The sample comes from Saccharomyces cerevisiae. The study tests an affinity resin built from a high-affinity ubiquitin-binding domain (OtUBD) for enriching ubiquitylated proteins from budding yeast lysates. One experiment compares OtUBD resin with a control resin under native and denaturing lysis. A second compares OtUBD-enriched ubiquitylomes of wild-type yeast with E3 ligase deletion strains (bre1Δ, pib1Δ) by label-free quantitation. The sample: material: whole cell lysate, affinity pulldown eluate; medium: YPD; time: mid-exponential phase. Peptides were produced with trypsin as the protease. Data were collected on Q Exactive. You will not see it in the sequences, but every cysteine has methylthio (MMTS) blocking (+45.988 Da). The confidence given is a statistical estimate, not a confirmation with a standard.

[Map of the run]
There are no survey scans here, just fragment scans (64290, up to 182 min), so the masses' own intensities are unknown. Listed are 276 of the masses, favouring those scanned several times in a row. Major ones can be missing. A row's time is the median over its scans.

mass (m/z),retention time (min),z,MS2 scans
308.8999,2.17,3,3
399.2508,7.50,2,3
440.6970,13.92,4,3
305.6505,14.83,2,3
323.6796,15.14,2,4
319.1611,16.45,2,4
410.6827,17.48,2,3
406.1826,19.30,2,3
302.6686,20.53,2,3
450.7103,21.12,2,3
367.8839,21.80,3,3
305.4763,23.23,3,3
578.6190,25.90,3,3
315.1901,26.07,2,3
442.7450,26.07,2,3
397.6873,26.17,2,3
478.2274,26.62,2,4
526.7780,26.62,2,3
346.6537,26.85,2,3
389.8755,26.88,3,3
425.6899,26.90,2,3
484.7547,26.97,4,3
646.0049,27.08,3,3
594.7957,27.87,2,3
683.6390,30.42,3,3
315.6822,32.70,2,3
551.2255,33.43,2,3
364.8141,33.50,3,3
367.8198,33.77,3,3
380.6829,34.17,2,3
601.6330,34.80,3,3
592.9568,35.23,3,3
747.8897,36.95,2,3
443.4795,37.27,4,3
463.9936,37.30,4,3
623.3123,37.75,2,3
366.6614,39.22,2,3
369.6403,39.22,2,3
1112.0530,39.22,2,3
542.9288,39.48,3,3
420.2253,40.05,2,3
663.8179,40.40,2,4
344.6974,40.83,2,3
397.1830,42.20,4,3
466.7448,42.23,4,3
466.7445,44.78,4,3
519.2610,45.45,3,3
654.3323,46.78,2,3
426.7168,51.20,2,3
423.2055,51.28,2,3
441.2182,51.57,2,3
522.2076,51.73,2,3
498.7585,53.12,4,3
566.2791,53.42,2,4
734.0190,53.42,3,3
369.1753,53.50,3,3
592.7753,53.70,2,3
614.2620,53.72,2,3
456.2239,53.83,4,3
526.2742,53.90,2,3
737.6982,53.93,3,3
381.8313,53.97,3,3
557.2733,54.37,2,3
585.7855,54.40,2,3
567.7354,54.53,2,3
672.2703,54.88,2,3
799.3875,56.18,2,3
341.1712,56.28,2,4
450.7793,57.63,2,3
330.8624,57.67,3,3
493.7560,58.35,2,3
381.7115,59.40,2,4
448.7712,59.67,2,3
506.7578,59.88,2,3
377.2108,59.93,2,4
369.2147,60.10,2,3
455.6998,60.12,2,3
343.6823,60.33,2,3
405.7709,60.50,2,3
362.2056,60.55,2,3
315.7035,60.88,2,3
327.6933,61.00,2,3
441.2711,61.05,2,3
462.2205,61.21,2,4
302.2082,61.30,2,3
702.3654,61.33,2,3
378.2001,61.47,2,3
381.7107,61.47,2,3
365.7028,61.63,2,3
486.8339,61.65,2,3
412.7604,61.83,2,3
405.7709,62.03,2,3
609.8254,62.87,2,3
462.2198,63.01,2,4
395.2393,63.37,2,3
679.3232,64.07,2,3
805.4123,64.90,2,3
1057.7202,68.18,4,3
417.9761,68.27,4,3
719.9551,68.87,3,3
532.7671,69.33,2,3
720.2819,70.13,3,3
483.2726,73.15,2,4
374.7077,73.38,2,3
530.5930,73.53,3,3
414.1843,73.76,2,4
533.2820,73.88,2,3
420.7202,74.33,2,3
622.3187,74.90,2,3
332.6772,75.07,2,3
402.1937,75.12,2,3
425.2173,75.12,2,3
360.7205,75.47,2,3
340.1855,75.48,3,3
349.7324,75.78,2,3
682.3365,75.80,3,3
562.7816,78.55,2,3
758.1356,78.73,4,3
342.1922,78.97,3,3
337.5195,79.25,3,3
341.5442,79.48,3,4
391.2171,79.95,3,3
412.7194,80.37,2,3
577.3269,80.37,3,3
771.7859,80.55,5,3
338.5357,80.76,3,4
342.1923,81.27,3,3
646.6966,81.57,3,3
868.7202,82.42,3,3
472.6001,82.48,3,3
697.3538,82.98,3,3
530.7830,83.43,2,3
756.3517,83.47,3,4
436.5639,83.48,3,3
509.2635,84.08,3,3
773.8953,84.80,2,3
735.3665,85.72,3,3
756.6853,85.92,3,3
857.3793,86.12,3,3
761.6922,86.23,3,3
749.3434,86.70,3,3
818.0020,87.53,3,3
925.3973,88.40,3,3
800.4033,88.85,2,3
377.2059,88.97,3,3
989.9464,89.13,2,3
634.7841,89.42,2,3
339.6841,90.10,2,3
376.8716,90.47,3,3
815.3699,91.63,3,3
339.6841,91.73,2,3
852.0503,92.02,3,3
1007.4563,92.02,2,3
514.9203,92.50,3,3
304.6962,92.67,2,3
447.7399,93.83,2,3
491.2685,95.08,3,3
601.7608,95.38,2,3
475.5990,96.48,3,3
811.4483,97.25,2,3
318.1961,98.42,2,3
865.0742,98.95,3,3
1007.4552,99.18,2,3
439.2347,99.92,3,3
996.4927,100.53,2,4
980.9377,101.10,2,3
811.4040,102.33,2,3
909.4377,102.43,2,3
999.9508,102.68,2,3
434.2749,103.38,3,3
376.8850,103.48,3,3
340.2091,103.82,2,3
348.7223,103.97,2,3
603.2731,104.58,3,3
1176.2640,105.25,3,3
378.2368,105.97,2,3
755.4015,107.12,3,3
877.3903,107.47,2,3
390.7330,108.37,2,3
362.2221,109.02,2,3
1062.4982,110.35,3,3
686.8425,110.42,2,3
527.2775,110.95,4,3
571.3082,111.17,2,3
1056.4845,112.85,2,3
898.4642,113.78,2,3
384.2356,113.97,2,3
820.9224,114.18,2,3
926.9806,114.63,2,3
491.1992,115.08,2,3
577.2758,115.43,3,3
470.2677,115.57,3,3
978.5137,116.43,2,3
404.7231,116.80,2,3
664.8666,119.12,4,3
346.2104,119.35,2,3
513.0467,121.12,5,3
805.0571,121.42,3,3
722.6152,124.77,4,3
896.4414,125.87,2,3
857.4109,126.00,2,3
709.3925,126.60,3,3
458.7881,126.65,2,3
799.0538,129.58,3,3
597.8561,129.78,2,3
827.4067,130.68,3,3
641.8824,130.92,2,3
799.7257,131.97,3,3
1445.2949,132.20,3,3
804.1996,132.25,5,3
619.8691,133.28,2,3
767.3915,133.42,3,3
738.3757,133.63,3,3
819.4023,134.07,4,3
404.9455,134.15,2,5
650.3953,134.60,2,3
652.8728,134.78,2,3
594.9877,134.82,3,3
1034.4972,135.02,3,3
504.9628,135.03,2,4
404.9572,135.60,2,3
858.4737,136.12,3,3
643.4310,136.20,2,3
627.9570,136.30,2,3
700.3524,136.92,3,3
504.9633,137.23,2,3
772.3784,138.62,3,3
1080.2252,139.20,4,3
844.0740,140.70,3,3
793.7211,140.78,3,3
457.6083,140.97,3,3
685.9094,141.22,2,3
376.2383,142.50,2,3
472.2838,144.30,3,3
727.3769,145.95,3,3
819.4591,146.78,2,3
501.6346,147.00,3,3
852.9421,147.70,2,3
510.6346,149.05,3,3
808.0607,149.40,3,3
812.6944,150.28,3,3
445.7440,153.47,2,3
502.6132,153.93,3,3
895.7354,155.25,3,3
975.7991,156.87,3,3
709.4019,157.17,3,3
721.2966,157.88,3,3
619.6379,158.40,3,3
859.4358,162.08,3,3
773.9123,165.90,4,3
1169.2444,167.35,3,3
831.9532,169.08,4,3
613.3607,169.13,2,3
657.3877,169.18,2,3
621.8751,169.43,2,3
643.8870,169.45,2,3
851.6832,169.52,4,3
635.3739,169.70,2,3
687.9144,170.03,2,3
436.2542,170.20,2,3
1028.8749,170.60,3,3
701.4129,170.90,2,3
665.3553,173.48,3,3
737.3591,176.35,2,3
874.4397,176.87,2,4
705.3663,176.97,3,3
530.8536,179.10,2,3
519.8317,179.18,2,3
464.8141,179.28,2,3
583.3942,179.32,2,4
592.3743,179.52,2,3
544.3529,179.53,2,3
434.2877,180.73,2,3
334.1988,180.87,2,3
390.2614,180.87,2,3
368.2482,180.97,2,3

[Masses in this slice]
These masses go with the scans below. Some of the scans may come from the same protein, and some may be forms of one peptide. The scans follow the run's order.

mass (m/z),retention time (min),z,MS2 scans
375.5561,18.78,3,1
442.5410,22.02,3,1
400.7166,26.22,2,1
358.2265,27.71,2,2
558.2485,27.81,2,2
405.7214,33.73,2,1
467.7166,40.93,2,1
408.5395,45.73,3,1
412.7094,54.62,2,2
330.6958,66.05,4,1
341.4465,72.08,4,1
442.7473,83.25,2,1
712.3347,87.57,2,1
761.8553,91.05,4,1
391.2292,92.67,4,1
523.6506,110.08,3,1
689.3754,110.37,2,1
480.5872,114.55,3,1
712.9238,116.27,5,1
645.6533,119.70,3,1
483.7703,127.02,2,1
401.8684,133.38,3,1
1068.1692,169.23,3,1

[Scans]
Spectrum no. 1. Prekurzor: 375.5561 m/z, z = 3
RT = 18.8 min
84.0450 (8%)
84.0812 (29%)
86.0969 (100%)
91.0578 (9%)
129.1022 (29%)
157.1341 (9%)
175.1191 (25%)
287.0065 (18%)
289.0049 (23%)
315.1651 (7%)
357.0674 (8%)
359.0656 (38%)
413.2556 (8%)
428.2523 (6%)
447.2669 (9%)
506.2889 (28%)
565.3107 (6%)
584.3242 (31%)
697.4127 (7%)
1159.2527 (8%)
Potential peptides:
#1 IADKIHGSKR - very strong
Source protein: Bud site selection protein 4 (BUD4, P47136)
Marked peaks: L/I immonium (86.0969), y_5 (584.3242), K-NH3 immonium (84.0812), y_9²⁺ (506.2889), y_1 (175.1191), y_4 (447.2669), a_2 (157.1341), y_7²⁺ (413.2556), y_6 (697.4127), internal-ADK (315.1651), b_4 (428.2523)

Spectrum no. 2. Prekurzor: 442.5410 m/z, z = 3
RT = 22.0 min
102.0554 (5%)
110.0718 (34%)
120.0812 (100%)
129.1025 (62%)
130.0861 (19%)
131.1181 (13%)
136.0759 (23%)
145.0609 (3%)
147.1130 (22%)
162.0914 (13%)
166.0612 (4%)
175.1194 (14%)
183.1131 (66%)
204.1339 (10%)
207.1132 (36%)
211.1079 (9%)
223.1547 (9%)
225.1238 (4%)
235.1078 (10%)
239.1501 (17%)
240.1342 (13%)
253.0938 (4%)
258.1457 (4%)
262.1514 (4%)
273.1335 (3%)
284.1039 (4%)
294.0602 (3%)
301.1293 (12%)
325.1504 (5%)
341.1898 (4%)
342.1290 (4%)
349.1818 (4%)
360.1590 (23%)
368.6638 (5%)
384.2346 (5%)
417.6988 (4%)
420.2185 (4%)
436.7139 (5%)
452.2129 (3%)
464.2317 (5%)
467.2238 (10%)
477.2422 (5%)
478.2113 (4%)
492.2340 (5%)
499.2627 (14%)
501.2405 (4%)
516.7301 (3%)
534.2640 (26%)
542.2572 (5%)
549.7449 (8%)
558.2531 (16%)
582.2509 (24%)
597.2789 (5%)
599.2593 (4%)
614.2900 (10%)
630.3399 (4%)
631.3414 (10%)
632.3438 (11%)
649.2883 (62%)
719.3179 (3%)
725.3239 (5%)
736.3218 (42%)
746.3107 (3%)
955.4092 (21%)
Potential peptides:
#1 (-17.03)-QVNEDRHSTEK - very strong
Source protein: Iron transport multicopper oxidase FET3 (FET3, P38993)
Marked peaks: a_2 (183.1131), y_1-H2O (129.1025), H immonium (110.0718), y_1 (147.1130), y_1-NH3 (130.0861), y_9²⁺ (558.2531), b_2 (211.1079), y_9-NH3²⁺ (549.7449), y_8-H2O²⁺ (492.2340), y_4 (464.2317), y_7²⁺ (436.7139), E immonium (102.0554), b_3 (325.1504), b_6 (725.3239), y_2-H2O (258.1457), y_8²⁺ (501.2405), b_9-H2O²⁺ (516.7301)

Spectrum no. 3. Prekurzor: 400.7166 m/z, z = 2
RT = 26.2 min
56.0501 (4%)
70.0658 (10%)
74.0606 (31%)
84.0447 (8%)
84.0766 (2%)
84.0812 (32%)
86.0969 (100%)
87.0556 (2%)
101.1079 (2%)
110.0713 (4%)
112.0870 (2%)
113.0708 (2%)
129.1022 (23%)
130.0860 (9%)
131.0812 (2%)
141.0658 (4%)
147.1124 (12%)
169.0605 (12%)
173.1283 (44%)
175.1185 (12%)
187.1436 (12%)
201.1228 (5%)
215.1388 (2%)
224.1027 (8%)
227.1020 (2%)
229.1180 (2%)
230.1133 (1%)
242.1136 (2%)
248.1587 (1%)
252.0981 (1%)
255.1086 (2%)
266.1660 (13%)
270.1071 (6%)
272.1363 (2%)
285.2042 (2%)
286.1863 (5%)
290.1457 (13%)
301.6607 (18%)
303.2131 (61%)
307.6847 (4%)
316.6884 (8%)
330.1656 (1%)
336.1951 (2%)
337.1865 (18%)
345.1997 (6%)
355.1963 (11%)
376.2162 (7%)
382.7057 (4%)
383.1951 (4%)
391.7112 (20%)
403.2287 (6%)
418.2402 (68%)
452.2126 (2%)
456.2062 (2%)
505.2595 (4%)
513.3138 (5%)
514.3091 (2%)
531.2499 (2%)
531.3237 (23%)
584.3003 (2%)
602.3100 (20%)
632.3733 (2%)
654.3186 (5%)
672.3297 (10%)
Potential peptides:
#1 (-17.03)-QGTLDRK - very strong
Source protein: ADP,ATP carrier protein 2 (PET9, P18239)
Marked peaks: L/I immonium (86.0969), y_3 (418.2402), y_2 (303.2131), K-NH3 immonium (84.0812), T immonium (74.0606), y_4 (531.3237), y_1-H2O (129.1022), parent-H2O²⁺ (391.7112), y_4²⁺ (266.1660), y_1 (147.1124), b_2 (169.0605), internal-TL-CO (187.1436), a_4 (355.1963), y_1-NH3 (130.0860), a_1 (84.0447), y_5²⁺ (316.6884), b_3 (270.1071), y_6²⁺ (345.1997), internal-LD-CO (201.1228), y_4-H2O (513.3138), b_6 (654.3186), y_2-NH3 (286.1863), b_4 (383.1951), a_2 (141.0658), y_5-H2O²⁺ (307.6847), R-NH3 immonium (112.0870), internal-LD (229.1180), a_3 (242.1136), y_5 (632.3733), K immonium (101.1079), y_6-H2O²⁺ (336.1951), y_2-H2O (285.2042), internal-DR (272.1363), internal-TL (215.1388), internal-TLD (330.1656), b_3-H2O (252.0981)

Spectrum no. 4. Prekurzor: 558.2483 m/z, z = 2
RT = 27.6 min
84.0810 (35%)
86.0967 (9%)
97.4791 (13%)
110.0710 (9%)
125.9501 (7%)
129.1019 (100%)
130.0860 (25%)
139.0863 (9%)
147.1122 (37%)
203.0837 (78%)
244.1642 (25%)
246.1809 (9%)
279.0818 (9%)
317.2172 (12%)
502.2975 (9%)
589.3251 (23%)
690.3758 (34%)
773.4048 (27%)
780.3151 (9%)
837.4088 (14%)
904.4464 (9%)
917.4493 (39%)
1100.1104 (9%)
Potential peptides:
#1 M(+15.99)MM(+15.99)TSGQAVK - weak
#2 MM(+15.99)M(+15.99)TSGQAVK - weak
Source protein: ADP,ATP carrier protein 2 (PET9, P18239) (or a close relative)
Marked peaks for the first candidate: y_1-H2O (129.1019), y_1 (147.1122), K-NH3 immonium (84.0810), y_7 (690.3758), y_1-NH3 (130.0860), y_6 (589.3251), y_8 (837.4088), y_3 (317.2172), y_2 (246.1809), b_2 (279.0818), y_5 (502.2975), y_9-CH4SO (904.4464)

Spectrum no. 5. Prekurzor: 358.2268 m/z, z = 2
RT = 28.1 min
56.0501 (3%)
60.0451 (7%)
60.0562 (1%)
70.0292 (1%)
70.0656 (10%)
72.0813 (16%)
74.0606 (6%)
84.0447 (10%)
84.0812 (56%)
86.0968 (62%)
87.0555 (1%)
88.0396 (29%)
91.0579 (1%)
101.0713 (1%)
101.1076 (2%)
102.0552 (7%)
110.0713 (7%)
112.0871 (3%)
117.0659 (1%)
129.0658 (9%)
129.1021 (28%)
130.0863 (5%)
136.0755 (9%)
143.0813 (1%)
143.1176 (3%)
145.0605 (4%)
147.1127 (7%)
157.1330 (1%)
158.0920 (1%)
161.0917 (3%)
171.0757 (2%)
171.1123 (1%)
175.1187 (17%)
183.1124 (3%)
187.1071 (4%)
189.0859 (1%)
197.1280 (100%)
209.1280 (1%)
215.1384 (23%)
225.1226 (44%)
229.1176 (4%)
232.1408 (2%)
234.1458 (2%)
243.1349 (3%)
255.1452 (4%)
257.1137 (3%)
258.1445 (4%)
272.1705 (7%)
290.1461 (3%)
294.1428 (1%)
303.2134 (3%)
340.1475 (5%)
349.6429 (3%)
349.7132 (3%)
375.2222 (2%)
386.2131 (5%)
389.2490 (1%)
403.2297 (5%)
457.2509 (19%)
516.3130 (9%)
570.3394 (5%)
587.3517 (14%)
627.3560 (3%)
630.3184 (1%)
Potential peptides:
#1 KAKPGSK - weak
Source protein: Conserved protein (SCY_4501, A6ZN35), if the peptide is right
Marked peaks: K-NH3 immonium (84.0812), y_1-H2O (129.1021), y_6 (587.3517), P immonium (70.0656), y_5 (516.3130), y_1 (147.1127), S immonium (60.0451), y_1-NH3 (130.0863), b_2-NH3 (183.1124), parent-NH3²⁺ (349.7132), a_1 (101.1076), y_2 (234.1458)

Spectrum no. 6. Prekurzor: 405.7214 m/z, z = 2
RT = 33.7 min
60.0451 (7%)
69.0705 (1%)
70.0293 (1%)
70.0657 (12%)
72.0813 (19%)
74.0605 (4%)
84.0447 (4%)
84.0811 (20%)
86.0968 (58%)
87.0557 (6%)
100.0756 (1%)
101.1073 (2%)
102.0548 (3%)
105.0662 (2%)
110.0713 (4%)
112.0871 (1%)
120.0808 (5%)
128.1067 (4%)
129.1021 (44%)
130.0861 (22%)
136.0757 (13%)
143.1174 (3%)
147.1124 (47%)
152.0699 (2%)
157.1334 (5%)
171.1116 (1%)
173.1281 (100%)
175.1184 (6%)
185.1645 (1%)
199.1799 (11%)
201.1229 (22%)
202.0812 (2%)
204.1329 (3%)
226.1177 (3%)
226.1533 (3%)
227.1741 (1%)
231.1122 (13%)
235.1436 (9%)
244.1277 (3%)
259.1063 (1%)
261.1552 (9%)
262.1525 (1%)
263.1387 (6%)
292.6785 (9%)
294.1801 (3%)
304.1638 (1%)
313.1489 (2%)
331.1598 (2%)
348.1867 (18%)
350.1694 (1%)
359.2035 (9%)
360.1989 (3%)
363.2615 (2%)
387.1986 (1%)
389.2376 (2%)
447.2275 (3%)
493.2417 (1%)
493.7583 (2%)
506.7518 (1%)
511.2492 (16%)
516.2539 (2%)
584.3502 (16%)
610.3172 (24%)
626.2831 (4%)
Potential peptides:
#1 SIVYSNK - very strong
Source protein: Bud site selection protein 4 (BUD4, P47136)
Marked peaks: a_2 (173.1281), L/I immonium (86.0968), y_1 (147.1124), y_1-H2O (129.1021), y_5 (610.3172), b_2 (201.1229), y_1-NH3 (130.0861), K-NH3 immonium (84.0811), V immonium (72.0813), y_3 (348.1867), y_4 (511.2492), Y immonium (136.0757), internal-VY-CO (235.1436), y_2 (261.1552), a_1 (60.0451), N immonium (87.0557), internal-VY (263.1387), y_2-NH3 (244.1277), y_3-NH3 (331.1598), K immonium (101.1073), internal-SN (202.0812), y_4-H2O (493.2417), internal-VYS (350.1694)

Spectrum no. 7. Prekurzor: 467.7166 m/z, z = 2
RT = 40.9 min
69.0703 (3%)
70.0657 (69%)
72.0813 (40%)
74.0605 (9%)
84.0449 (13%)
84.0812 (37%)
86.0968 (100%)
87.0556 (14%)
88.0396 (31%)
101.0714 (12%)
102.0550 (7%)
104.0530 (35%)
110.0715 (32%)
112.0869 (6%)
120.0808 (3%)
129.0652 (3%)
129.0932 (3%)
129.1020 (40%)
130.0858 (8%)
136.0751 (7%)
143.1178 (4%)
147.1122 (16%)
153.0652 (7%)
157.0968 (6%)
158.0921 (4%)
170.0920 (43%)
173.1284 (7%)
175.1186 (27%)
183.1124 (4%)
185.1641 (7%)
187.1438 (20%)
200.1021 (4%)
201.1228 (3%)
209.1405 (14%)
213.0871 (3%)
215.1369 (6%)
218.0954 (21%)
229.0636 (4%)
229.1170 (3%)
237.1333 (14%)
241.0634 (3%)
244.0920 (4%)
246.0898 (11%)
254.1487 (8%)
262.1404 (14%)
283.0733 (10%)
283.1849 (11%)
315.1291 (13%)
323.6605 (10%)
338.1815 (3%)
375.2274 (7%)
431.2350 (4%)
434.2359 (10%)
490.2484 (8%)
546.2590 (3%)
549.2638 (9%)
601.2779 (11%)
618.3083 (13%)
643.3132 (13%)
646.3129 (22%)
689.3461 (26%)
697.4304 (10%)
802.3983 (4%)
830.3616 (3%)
Potential peptides:
#1 NMAQDIDK - very strong
Source protein: Bud site selection protein 4 (BUD4, P47136)
Marked peaks: L/I immonium (86.0968), y_1-H2O (129.1020), K-NH3 immonium (84.0812), M immonium (104.0530), D immonium (88.0396), y_6 (689.3461), a_2 (218.0954), y_1 (147.1122), y_2 (262.1404), a_1 (87.0556), Q-NH3 immonium (84.0449), y_5 (618.3083), internal-AQD (315.1291), Q immonium (101.0714), b_2 (246.0898), y_5-NH3 (601.2779), y_4 (490.2484), y_1-NH3 (130.0858), y_3 (375.2274), b_2-NH3 (229.0636)

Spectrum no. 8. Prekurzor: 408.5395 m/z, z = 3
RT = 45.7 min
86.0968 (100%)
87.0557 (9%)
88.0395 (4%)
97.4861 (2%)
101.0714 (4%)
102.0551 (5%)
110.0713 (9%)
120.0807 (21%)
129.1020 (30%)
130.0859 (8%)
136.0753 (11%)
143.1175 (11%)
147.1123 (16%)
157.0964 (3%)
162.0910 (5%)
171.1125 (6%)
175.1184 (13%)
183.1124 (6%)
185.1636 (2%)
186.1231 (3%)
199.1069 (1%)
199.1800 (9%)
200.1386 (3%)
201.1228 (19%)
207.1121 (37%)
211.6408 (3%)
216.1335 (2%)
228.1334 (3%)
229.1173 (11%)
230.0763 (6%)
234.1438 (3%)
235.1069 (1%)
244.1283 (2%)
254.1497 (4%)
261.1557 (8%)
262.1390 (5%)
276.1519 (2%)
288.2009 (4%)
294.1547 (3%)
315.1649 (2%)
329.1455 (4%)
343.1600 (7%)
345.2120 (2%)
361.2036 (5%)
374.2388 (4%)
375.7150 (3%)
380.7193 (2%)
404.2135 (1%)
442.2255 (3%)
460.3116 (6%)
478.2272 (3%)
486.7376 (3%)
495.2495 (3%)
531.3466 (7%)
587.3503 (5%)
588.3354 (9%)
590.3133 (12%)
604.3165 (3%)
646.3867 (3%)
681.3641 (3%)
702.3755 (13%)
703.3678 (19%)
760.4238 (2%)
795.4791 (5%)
Potential peptides:
#1 GLHYSEDFKK - weak
#2 ACRAQGIDKSK selected as M+1 - very weak
Source protein: Vacuolar ATPase assembly integral membrane protein VPH2 (VPH2, P32341), if the peptide is right
Marked peaks for the first candidate: L/I immonium (86.0968), y_1-H2O (129.1020), F immonium (120.0807), y_1 (147.1123), Y immonium (136.0753), a_2 (143.1175), H immonium (110.0713), y_1-NH3 (130.0859), b_2 (171.1125), E immonium (102.0551), D immonium (88.0395), y_3²⁺ (211.6408)

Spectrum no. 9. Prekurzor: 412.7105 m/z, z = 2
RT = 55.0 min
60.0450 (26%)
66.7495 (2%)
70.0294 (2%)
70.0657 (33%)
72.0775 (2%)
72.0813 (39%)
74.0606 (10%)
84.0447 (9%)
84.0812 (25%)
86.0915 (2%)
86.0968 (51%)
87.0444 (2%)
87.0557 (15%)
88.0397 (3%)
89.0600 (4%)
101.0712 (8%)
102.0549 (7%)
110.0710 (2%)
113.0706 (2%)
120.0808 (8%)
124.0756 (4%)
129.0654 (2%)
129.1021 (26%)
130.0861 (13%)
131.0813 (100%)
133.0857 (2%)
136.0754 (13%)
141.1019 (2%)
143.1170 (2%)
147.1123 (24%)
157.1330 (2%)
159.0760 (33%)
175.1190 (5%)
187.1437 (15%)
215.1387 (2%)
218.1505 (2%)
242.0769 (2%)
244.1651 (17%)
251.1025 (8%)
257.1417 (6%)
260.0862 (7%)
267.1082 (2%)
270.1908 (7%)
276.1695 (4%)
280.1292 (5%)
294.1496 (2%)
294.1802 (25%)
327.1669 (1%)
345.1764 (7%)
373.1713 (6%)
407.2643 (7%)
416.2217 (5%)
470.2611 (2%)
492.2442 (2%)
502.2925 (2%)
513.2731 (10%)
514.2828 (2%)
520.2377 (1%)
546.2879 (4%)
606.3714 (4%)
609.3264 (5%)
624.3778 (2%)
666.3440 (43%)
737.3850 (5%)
Potential peptides:
#1 SAGSDIFK - very strong
Source protein: ATP-dependent rRNA helicase SPB4 (SPB4, P25808)
Marked peaks: a_2 (131.0813), L/I immonium (86.0968), y_6 (666.3440), b_2 (159.0760), a_1 (60.0450), y_1-H2O (129.1021), y_2 (294.1802), K-NH3 immonium (84.0812), y_1 (147.1123), y_1-NH3 (130.0861), internal-AG-CO (101.0712), F immonium (120.0808), internal-GSD (260.0862), y_3 (407.2643), internal-GSDI (373.1713), y_5 (609.3264), y_7 (737.3850), y_2-H2O (276.1695), D immonium (88.0397), internal-GSD-H2O (242.0769), internal-AG (129.0654)

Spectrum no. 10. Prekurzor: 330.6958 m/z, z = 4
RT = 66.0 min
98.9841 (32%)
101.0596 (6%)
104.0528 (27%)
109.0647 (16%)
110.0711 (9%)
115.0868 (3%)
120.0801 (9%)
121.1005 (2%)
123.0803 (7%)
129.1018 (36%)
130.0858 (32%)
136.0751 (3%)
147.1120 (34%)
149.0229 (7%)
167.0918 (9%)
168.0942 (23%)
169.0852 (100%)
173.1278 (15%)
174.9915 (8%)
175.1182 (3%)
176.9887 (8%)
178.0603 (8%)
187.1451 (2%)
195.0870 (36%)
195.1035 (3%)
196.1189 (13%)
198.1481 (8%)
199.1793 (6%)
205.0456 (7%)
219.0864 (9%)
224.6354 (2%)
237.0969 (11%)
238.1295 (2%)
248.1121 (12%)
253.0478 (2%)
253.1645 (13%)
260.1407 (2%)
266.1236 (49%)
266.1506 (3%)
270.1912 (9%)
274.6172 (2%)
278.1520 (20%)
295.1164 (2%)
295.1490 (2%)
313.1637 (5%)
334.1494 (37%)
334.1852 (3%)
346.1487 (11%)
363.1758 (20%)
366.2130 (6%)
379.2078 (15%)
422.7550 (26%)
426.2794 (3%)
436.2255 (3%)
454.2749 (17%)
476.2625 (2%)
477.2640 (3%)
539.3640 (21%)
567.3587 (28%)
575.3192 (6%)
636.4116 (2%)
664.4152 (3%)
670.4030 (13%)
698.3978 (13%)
Potential peptides:
#1 GHAPLIRPSIMK - very strong
Source protein: Bud site selection protein 4 (BUD4, P47136)
Marked peaks: b_3 (266.1236), b_2 (195.0870), y_1-H2O (129.1018), y_1 (147.1120), y_1-NH3 (130.0858), M immonium (104.0528), y_7²⁺ (422.7550), y_2 (278.1520), b_4 (363.1758), internal-IRPS (454.2749), y_3²⁺ (196.1189), b_3-H2O (248.1121), a_2 (167.0918), H immonium (110.0711), y_6²⁺ (366.2130), y_5 (575.3192), internal-PLIRPS (664.4152), b_5 (476.2625), y_2-H2O (260.1407), a_3 (238.1295)

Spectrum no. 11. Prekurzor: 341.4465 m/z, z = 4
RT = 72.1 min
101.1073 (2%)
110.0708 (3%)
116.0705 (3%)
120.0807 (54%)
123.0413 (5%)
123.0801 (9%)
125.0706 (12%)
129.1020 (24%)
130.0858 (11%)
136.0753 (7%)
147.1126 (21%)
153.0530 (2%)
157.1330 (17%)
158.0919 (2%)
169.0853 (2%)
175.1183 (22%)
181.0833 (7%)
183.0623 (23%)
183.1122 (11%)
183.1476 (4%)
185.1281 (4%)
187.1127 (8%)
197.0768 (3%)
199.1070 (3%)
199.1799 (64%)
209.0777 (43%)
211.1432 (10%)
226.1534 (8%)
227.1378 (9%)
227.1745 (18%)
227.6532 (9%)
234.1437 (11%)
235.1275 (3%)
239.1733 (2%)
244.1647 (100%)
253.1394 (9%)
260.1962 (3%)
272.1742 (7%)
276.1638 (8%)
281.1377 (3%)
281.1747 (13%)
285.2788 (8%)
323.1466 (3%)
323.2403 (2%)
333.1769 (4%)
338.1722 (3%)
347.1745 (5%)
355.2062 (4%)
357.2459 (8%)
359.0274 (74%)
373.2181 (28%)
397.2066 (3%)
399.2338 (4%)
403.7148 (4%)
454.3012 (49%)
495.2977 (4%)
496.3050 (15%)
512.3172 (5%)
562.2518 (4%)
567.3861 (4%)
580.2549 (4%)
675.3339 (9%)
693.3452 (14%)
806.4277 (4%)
Potential peptides:
#1 AHFHSLIIAPTR - very strong
Source protein: ATP-dependent rRNA helicase SPB4 (SPB4, P25808)
Marked peaks: F immonium (120.0807), y_3 (373.2181), y_1 (175.1183), b_6 (693.3452), b_6-H2O (675.3339), y_2 (276.1638), y_3²⁺ (187.1127), b_6²⁺ (347.1745), b_7 (806.4277), y_3-H2O (355.2062), y_9-H2O²⁺ (495.2977), b_5 (580.2549), b_5-H2O (562.2518), b_7²⁺ (403.7148), H immonium (110.0708), b_6-H2O²⁺ (338.1722), y_1-NH3 (158.0919)

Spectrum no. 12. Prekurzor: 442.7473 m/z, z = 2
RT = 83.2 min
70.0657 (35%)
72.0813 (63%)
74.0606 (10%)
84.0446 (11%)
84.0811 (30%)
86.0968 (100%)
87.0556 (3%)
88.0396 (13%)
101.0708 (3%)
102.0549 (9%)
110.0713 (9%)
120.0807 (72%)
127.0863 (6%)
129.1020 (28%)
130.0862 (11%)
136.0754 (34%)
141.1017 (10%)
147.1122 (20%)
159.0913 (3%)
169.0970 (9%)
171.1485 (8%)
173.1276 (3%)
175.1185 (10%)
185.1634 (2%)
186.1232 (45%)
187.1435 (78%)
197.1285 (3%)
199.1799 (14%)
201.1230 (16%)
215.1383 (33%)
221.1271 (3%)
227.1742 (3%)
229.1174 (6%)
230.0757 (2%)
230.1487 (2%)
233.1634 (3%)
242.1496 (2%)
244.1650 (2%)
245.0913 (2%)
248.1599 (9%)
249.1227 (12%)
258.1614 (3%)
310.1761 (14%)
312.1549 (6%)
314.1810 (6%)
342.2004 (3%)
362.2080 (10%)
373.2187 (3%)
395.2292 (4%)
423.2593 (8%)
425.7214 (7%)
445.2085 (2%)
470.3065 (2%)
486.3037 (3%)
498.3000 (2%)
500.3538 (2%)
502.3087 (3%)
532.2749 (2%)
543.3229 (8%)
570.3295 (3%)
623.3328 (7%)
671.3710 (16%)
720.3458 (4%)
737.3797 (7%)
Potential peptides:
#1 NVTFLYK - very strong
Source protein: DNA mismatch repair protein MSH6 (MSH6, Q03834)
Marked peaks: L/I immonium (86.0968), F immonium (120.0807), V immonium (72.0813), a_2 (186.1232), Y immonium (136.0754), K-NH3 immonium (84.0811), y_1-H2O (129.1020), y_1 (147.1122), y_5 (671.3710), internal-VT (201.1230), y_2 (310.1761), internal-TF (249.1227), y_1-NH3 (130.0862), T immonium (74.0606), internal-TFL (362.2080), y_3 (423.2593), y_4 (570.3295), internal-TF-CO (221.1271), a_1 (87.0556), internal-VT-CO (173.1276), b_4-NH3 (445.2085)

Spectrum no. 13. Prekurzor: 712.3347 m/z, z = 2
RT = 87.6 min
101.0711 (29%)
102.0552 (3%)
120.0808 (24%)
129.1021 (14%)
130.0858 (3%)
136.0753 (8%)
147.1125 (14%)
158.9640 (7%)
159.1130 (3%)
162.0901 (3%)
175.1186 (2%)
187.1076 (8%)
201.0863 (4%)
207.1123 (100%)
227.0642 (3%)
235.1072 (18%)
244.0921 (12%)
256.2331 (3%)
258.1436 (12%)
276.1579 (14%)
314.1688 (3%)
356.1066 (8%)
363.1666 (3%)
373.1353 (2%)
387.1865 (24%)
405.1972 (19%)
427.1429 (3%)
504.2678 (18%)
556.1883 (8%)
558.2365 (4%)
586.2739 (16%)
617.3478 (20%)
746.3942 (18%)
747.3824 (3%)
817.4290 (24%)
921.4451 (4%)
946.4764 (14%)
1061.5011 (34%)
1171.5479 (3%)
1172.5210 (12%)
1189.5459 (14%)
Potential peptides:
#1 SFQDEAELVEEK - very strong
Source protein: DNA-directed RNA polymerase III subunit RPC3 (RPC82, P32349)
Marked peaks: a_2 (207.1123), y_9 (1061.5011), Q immonium (101.0711), y_3-H2O (387.1865), F immonium (120.0808), y_7 (817.4290), y_5 (617.3478), y_3 (405.1972), y_6 (746.3942), b_2 (235.1072), y_4 (504.2678), y_10-H2O²⁺ (586.2739), y_10 (1189.5459), y_1-H2O (129.1021), y_8 (946.4764), y_2 (276.1579), y_1 (147.1125), y_10-NH3 (1172.5210), y_2-H2O (258.1436), internal-QD (244.0921), internal-EA (201.0863), y_10-H2O (1171.5479), y_1-NH3 (130.0858), b_3 (363.1666), E immonium (102.0552), internal-AEL (314.1688), internal-QDE (373.1353)

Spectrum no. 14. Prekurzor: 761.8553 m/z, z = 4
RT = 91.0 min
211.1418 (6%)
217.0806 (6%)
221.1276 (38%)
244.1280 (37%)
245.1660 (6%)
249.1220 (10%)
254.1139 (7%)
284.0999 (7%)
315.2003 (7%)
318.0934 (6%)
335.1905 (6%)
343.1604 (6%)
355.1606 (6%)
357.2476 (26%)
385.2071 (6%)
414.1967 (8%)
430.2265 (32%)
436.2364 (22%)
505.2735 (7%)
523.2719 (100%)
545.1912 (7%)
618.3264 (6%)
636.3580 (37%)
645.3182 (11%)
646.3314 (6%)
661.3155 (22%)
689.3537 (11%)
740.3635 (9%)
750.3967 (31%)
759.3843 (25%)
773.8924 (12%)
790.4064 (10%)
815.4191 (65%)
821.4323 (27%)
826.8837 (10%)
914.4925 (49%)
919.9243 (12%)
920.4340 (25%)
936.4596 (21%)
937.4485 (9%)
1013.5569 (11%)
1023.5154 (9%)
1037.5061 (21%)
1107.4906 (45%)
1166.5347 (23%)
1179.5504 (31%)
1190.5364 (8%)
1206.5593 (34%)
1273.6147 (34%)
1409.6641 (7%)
Potential peptides:
#1 FKDLNATSDDVWNEDKETDANISTSTK - very strong
Source protein: Bud site selection protein 4 (BUD4, P47136)
Marked peaks: y_5 (523.2719), b_10 (1107.4906), b_4-NH3²⁺ (244.1280), y_6 (636.3580), b_11 (1206.5593), b_8-H2O²⁺ (430.2265), y_7 (750.3967), y_8 (821.4323), y_16²⁺ iso1 (920.4340), y_11 (1166.5347), y_4 (436.2364), y_10 (1037.5061), y_9 (936.4596), y_16²⁺ (919.9243), b_6 (689.3537), y_15²⁺ (826.8837), b_7 (790.4064), internal-DLNA (414.1967), y_13 (1409.6641), y_3 (335.1905), b_5 (618.3264), internal-TD (217.0806), internal-SDD (318.0934), internal-DLN (343.1604)
Probable co-eluting peptide: DSTGCVVGLSQPDAK (2+, m/z 761.85): y_6 (645.3182), y_8 (815.4191), y_9 (914.4925), y_10 (1013.5569)

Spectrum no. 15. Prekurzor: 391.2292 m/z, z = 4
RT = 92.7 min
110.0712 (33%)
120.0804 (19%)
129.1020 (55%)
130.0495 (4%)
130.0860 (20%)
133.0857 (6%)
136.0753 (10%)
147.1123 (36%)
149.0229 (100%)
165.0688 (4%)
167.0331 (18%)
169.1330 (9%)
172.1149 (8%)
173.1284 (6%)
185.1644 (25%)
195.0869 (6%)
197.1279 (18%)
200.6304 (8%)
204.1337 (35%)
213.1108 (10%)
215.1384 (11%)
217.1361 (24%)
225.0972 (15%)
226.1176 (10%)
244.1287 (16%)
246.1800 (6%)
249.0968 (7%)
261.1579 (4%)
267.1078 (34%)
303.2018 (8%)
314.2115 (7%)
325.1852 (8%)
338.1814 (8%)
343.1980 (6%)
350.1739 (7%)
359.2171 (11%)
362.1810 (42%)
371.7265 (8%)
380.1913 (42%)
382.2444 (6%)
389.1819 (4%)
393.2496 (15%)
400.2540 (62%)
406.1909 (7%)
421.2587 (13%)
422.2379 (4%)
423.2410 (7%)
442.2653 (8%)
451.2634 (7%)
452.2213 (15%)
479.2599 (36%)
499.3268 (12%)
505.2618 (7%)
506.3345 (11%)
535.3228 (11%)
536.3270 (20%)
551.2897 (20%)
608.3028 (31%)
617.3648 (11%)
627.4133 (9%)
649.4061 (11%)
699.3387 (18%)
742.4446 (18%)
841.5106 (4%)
Potential peptides:
#1 HELVEIVDKVPVGK - very strong
Source protein: Bud site selection protein 4 (BUD4, P47136)
Marked peaks: y_4 (400.2540), y_1-H2O (129.1020), b_3-H2O (362.1810), b_3 (380.1913), b_4 (479.2599), y_1 (147.1123), y_2 (204.1337), b_2 (267.1078), H immonium (110.0712), b_5 (608.3028), y_1-NH3 (130.0860), internal-VP (197.1279), y_7 (742.4446), internal-DK (244.1287), y_8²⁺ (421.2587), y_5 (499.3268), internal-VP-CO (169.1330), y_6 (627.4133), y_7²⁺ (371.7265), internal-VDKV (442.2653), y_3 (303.2018), y_4²⁺ (200.6304), a_4 (451.2634), y_6²⁺ (314.2115), b_2-H2O (249.0968), internal-VDK (343.1980), y_4-H2O (382.2444), y_8 (841.5106)

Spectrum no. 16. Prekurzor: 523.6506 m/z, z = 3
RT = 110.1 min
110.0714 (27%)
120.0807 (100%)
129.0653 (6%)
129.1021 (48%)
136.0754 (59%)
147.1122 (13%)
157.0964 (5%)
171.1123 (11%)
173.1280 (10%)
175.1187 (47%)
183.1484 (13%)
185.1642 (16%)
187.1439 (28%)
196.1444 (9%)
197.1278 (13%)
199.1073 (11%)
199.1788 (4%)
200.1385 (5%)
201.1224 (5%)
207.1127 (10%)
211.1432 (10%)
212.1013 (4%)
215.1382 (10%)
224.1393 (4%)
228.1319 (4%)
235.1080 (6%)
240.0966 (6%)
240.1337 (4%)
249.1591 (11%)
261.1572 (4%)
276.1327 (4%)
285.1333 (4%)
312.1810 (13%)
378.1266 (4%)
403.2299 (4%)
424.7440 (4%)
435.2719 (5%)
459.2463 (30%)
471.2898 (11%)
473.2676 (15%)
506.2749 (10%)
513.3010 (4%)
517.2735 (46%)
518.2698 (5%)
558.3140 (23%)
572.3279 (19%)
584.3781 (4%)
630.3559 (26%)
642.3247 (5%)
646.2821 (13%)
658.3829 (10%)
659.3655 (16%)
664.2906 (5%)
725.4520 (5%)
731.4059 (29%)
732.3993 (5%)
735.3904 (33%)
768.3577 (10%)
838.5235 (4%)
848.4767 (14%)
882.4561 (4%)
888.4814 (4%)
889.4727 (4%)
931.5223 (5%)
Potential peptides:
#1 IVKPTVSLTINLDR - very strong
Source protein: DNA-directed RNA polymerase III subunit RPC3 (RPC82, P32349)
Marked peaks: y_1 (175.1187), y_4 (517.2735), y_6 (731.4059), y_5 (630.3559), a_2 (185.1642), b_4-NH3²⁺ (211.1432), y_8 (931.5223), b_7 (725.4520), y_3 (403.2299)

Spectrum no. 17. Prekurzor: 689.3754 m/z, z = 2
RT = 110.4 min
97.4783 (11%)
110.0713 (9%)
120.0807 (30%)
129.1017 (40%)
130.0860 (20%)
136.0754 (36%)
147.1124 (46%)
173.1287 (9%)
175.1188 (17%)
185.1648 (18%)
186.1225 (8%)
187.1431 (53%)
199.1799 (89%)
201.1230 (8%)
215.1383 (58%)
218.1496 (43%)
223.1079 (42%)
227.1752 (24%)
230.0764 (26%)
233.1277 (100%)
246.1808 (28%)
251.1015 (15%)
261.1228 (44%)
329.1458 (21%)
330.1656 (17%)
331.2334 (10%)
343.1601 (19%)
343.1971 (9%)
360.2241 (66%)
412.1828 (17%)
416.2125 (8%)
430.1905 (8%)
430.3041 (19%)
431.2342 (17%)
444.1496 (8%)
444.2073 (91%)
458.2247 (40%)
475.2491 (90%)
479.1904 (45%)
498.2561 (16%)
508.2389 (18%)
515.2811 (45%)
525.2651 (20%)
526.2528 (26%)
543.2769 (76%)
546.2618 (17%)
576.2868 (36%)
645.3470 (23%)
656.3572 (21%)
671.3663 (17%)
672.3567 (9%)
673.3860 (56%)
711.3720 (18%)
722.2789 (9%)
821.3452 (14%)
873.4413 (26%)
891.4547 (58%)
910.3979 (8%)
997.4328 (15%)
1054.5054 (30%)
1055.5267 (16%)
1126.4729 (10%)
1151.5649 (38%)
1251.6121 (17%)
Potential peptides: not identified

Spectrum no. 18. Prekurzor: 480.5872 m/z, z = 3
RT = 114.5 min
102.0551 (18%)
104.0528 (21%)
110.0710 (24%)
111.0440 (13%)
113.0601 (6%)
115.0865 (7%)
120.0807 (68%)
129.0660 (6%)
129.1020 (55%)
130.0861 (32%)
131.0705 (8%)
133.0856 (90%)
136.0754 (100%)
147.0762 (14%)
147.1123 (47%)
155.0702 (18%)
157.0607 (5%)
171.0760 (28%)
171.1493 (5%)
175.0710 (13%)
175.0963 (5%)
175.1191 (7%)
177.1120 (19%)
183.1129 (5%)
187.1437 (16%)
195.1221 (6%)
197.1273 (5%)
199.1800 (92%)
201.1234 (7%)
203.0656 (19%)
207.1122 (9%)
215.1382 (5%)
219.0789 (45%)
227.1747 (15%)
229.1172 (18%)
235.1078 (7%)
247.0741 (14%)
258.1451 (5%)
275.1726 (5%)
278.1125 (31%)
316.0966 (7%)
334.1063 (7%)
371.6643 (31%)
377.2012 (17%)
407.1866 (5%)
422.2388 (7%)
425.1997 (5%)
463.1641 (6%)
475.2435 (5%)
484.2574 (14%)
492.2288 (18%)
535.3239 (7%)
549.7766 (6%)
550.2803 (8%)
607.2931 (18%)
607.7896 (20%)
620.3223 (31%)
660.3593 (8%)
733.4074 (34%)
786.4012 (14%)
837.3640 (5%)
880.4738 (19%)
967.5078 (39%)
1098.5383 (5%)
Potential peptides:
#1 LLDMSFIKDTEK - very strong
Source protein: ATP-dependent rRNA helicase SPB4 (SPB4, P25808)
Marked peaks: a_2 (199.1800), F immonium (120.0807), y_1-H2O (129.1020), y_1 (147.1123), y_8 (967.5078), y_6 (733.4074), y_1-NH3 (130.0861), y_5 (620.3223), M immonium (104.0528), y_10²⁺ iso1 (607.7896), y_7 (880.4738), y_4 (492.2288), E immonium (102.0551), y_10²⁺ (607.2931), y_3 (377.2012), b_2 (227.1747), y_8²⁺ (484.2574), y_9²⁺ iso1 (550.2803), internal-DMS (334.1063), internal-DMS-H2O (316.0966), y_9²⁺ (549.7766), y_9 (1098.5383), y_2-H2O (258.1451)

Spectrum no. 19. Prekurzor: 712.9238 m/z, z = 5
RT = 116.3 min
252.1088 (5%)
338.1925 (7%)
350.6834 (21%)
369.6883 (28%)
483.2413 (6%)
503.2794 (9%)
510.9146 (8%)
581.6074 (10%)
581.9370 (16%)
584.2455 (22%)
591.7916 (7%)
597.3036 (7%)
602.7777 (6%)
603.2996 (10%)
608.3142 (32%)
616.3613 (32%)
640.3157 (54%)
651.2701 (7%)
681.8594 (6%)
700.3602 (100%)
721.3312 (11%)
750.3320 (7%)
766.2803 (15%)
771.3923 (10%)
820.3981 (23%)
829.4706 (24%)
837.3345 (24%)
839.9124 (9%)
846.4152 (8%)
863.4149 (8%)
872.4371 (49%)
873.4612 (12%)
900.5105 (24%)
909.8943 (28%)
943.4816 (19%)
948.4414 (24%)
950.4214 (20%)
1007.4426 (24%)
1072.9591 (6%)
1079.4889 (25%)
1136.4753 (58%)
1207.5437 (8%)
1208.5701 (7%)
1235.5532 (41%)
Potential peptides:
#1 DRTYDDALGEVPHSFDPDNHPAFPEYPM(+15.99)RR - strong
Source protein: Iron transport multicopper oxidase FET3 (FET3, P38993)
Marked peaks: b_10 (1136.4753), y_10²⁺ (640.3157), b_11 (1235.5532), y_10-CH4SO²⁺ (608.3142), b_16²⁺ (909.8943), y_5²⁺ (369.6883), b_7 (837.3345), b_9 (1007.4426), internal-PHSFD (584.2455), b_8 (950.4214), y_14³⁺ iso1 (581.9370), y_14³⁺ (581.6074), y_12³⁺ (510.9146), y_9²⁺ (591.7916), b_5 (651.2701), b_19²⁺ (1072.9591)

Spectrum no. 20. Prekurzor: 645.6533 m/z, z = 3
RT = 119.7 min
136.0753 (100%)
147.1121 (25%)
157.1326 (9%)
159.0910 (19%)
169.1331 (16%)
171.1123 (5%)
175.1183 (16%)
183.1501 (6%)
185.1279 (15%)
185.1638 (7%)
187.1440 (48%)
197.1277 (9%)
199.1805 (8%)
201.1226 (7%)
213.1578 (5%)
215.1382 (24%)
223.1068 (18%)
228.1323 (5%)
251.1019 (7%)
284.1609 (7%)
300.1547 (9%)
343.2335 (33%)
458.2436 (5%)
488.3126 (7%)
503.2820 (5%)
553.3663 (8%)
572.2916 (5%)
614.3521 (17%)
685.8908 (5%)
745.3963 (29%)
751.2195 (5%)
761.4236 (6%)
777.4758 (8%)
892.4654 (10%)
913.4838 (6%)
Potential peptides: unassigned

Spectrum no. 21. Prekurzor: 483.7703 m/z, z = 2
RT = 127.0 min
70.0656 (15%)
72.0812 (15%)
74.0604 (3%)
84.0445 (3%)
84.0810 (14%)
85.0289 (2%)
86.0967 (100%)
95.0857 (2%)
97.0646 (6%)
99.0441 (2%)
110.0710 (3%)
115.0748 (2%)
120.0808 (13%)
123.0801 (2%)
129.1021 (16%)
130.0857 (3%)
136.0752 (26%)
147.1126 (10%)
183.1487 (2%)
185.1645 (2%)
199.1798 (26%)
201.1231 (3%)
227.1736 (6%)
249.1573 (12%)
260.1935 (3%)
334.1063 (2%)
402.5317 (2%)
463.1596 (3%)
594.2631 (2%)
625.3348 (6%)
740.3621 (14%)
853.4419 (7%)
Against scan 18, this peptide measures about 473.21 Da lighter. Shared peaks include that scan's b_2 and y_1. Shifted by that mass: that scan's y_6 to 260.1935 (y_2 here), y_9 to 625.3348 (y_5 here).
Potential peptides:
#1 LLDMSFIK - very strong
Source protein: ATP-dependent rRNA helicase SPB4 (SPB4, P25808)
Marked peaks: L/I immonium (86.0967), a_2 (199.1798), y_1-H2O (129.1021), y_6 (740.3621), K-NH3 immonium (84.0810), F immonium (120.0808), y_1 (147.1126), y_7 (853.4419), b_2 (227.1736), y_5 (625.3348), y_1-NH3 (130.0857), y_2 (260.1935), internal-DMS (334.1063)

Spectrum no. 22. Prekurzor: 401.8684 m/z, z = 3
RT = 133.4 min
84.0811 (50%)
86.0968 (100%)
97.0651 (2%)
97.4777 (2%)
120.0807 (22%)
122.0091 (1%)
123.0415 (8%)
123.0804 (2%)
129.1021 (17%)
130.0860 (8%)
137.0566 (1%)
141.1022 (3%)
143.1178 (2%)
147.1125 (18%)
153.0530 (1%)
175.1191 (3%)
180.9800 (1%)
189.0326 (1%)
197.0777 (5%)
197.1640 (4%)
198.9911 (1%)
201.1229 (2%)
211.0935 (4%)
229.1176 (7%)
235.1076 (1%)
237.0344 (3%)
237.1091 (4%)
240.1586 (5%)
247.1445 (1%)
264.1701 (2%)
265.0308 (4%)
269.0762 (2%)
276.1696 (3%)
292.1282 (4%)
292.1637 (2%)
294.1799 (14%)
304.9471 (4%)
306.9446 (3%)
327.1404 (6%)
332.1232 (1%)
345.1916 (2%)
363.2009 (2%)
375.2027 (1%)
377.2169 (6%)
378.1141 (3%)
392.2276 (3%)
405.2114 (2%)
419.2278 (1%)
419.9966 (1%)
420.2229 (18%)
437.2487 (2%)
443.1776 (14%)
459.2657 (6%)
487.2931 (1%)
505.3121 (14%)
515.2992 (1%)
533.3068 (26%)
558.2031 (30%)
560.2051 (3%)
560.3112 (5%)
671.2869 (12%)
Potential peptides:
#1 KYAGILDCFK - very strong
Source protein: ADP,ATP carrier protein 2 (PET9, P18239)
Marked peaks: L/I immonium (86.0968), K-NH3 immonium (84.0811), y_4 (558.2031), b_5 (533.3068), F immonium (120.0807), b_4 (420.2229), y_1 (147.1125), y_1-H2O (129.1021), a_5 (505.3121), y_3 (443.1776), y_2 (294.1799), y_5 (671.2869), y_1-NH3 (130.0860), internal-LD (229.1176), y_5-H2O²⁺ (327.1404), internal-DC (265.0308), internal-YAG (292.1282), y_2-H2O (276.1696), internal-DC-CO (237.0344), a_4 (392.2276), internal-LDC (378.1141), b_2 (292.1637), b_3 (363.2009), internal-YAGI (405.2114), a_2 (264.1701), internal-LD-CO (201.1229), b_3-H2O (345.1916), b_5-H2O (515.2992), internal-YA (235.1076)

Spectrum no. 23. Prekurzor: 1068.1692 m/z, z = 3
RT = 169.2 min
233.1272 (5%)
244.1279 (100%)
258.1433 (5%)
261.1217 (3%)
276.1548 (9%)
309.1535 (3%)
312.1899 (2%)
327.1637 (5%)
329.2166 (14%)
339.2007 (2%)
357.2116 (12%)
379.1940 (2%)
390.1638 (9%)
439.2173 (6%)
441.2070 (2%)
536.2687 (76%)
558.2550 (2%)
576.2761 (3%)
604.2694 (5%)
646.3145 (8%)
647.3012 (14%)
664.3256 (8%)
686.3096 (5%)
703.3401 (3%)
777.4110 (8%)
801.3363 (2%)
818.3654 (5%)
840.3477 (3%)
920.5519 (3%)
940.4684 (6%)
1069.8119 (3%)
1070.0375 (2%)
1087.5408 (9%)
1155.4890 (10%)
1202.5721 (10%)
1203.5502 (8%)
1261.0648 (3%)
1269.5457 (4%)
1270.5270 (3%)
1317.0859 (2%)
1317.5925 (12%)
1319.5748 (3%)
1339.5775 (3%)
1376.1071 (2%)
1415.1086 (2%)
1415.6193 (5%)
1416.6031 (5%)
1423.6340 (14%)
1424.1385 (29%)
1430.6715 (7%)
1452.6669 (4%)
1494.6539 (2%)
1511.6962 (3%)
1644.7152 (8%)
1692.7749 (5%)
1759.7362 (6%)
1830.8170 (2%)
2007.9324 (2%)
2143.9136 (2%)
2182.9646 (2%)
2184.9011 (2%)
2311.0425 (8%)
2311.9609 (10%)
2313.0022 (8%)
Potential peptides:
#1 TAALPTQNYVDSIDNFLDDFYLQPYEK plus a sodium ion in place of a proton (+21.982 Da), site not determined - strong
Source protein: Iron transport multicopper oxidase FET3 (FET3, P38993)
Marked peaks: b_3 (244.1279), y_4 (536.2687), y_23²⁺ iso1 (1424.1385), y_5-NH3 (647.3012), y_23²⁺ (1423.6340), a_4 (329.2166), b_4 (357.2116), y_10 (1317.5925), y_9 (1202.5721), y_2 (276.1548), y_8 (1087.5408), internal-PYE (390.1638), y_6 (777.4110), y_19²⁺ (1203.5502), y_5 (664.3256), y_5-H2O (646.3145), y_11 (1430.6715), y_3 (439.2173), y_7 (940.4684), y_23-NH3²⁺ iso1 (1415.6193), y_2-H2O (258.1433), internal-PY-CO (233.1272), internal-PTQNY (604.2694), internal-PTQ (327.1637), internal-PY (261.1217), internal-PTQNYV (703.3401), b_14 (1511.6962), internal-PTQ-H2O (309.1535), y_23-NH3²⁺ (1415.1086), b_4-H2O (339.2007), internal-PTQN (441.2070), y_17 (2143.9136), b_14-NH3 (1494.6539), internal-LPT (312.1899)

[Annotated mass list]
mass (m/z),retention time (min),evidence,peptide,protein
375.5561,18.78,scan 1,IADKIHGSKR,BUD4
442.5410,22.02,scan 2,(-17.03)-QVNEDRHSTEK,FET3
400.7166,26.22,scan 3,(-17.03)-QGTLDRK,PET9
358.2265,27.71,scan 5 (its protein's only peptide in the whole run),KAKPGSK (uncertain),"Conserved protein (A6ZN35), if the peptide is right (rests on one peptide)"
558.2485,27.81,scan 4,M(+15.99)MM(+15.99)TSGQAVK (site uncertain),PET9 (or a close relative)
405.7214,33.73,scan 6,SIVYSNK,BUD4
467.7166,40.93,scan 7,NMAQDIDK,BUD4
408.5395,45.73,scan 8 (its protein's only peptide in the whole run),GLHYSEDFKK (only a guess),"VPH2, if the peptide is right (rests on one peptide)"
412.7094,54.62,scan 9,SAGSDIFK,SPB4
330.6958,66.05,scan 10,GHAPLIRPSIMK,BUD4
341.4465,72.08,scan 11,AHFHSLIIAPTR,SPB4
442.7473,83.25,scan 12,NVTFLYK,MSH6
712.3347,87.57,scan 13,SFQDEAELVEEK,RPC82
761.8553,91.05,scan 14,FKDLNATSDDVWNEDKETDANISTSTK,BUD4
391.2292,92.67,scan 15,HELVEIVDKVPVGK,BUD4
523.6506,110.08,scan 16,IVKPTVSLTINLDR,RPC82
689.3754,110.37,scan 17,unassigned,-
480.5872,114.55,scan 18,LLDMSFIKDTEK,SPB4
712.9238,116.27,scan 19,DRTYDDALGEVPHSFDPDNHPAFPEYPM(+15.99)RR,FET3
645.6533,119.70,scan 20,unassigned,-
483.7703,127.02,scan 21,LLDMSFIK,SPB4
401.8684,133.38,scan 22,KYAGILDCFK,PET9
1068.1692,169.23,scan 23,"TAALPTQNYVDSIDNFLDDFYLQPYEK, carrying a sodium ion in place of a proton (+21.982 Da) at an undetermined site",FET3

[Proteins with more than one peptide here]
- Scans 1, 6, 7, 10, 14 and 15: 6 peptides of Bud site selection protein 4 (BUD4, P47136). These scans cover residues 128-135, 367-373, 395-421, 737-748, 1163-1176 and 1243-1252 of its 1447 residues.
- Scans 2, 19 and 23: 3 peptides of Iron transport multicopper oxidase FET3 (FET3, P38993). These scans cover residues 302-328, 428-457 and 615-625 of its 636 residues.
- Scans 3, 4 and 22: 3 peptides of ADP,ATP carrier protein 2 (PET9, P18239). These scans cover residues 60-75 and 255-264 of its 318 residues. 1 of the peptides could also come from a close relative.
- Scans 9, 11, 18 and 21: 4 peptides of ATP-dependent rRNA helicase SPB4 (SPB4, P25808). These scans cover residues 82-93, 177-188 and 208-215 of its 606 residues.
- Scans 13 and 16: 2 peptides of DNA-directed RNA polymerase III subunit RPC3 (RPC82, P32349). These scans cover residues 273-286 and 344-355 of its 654 residues.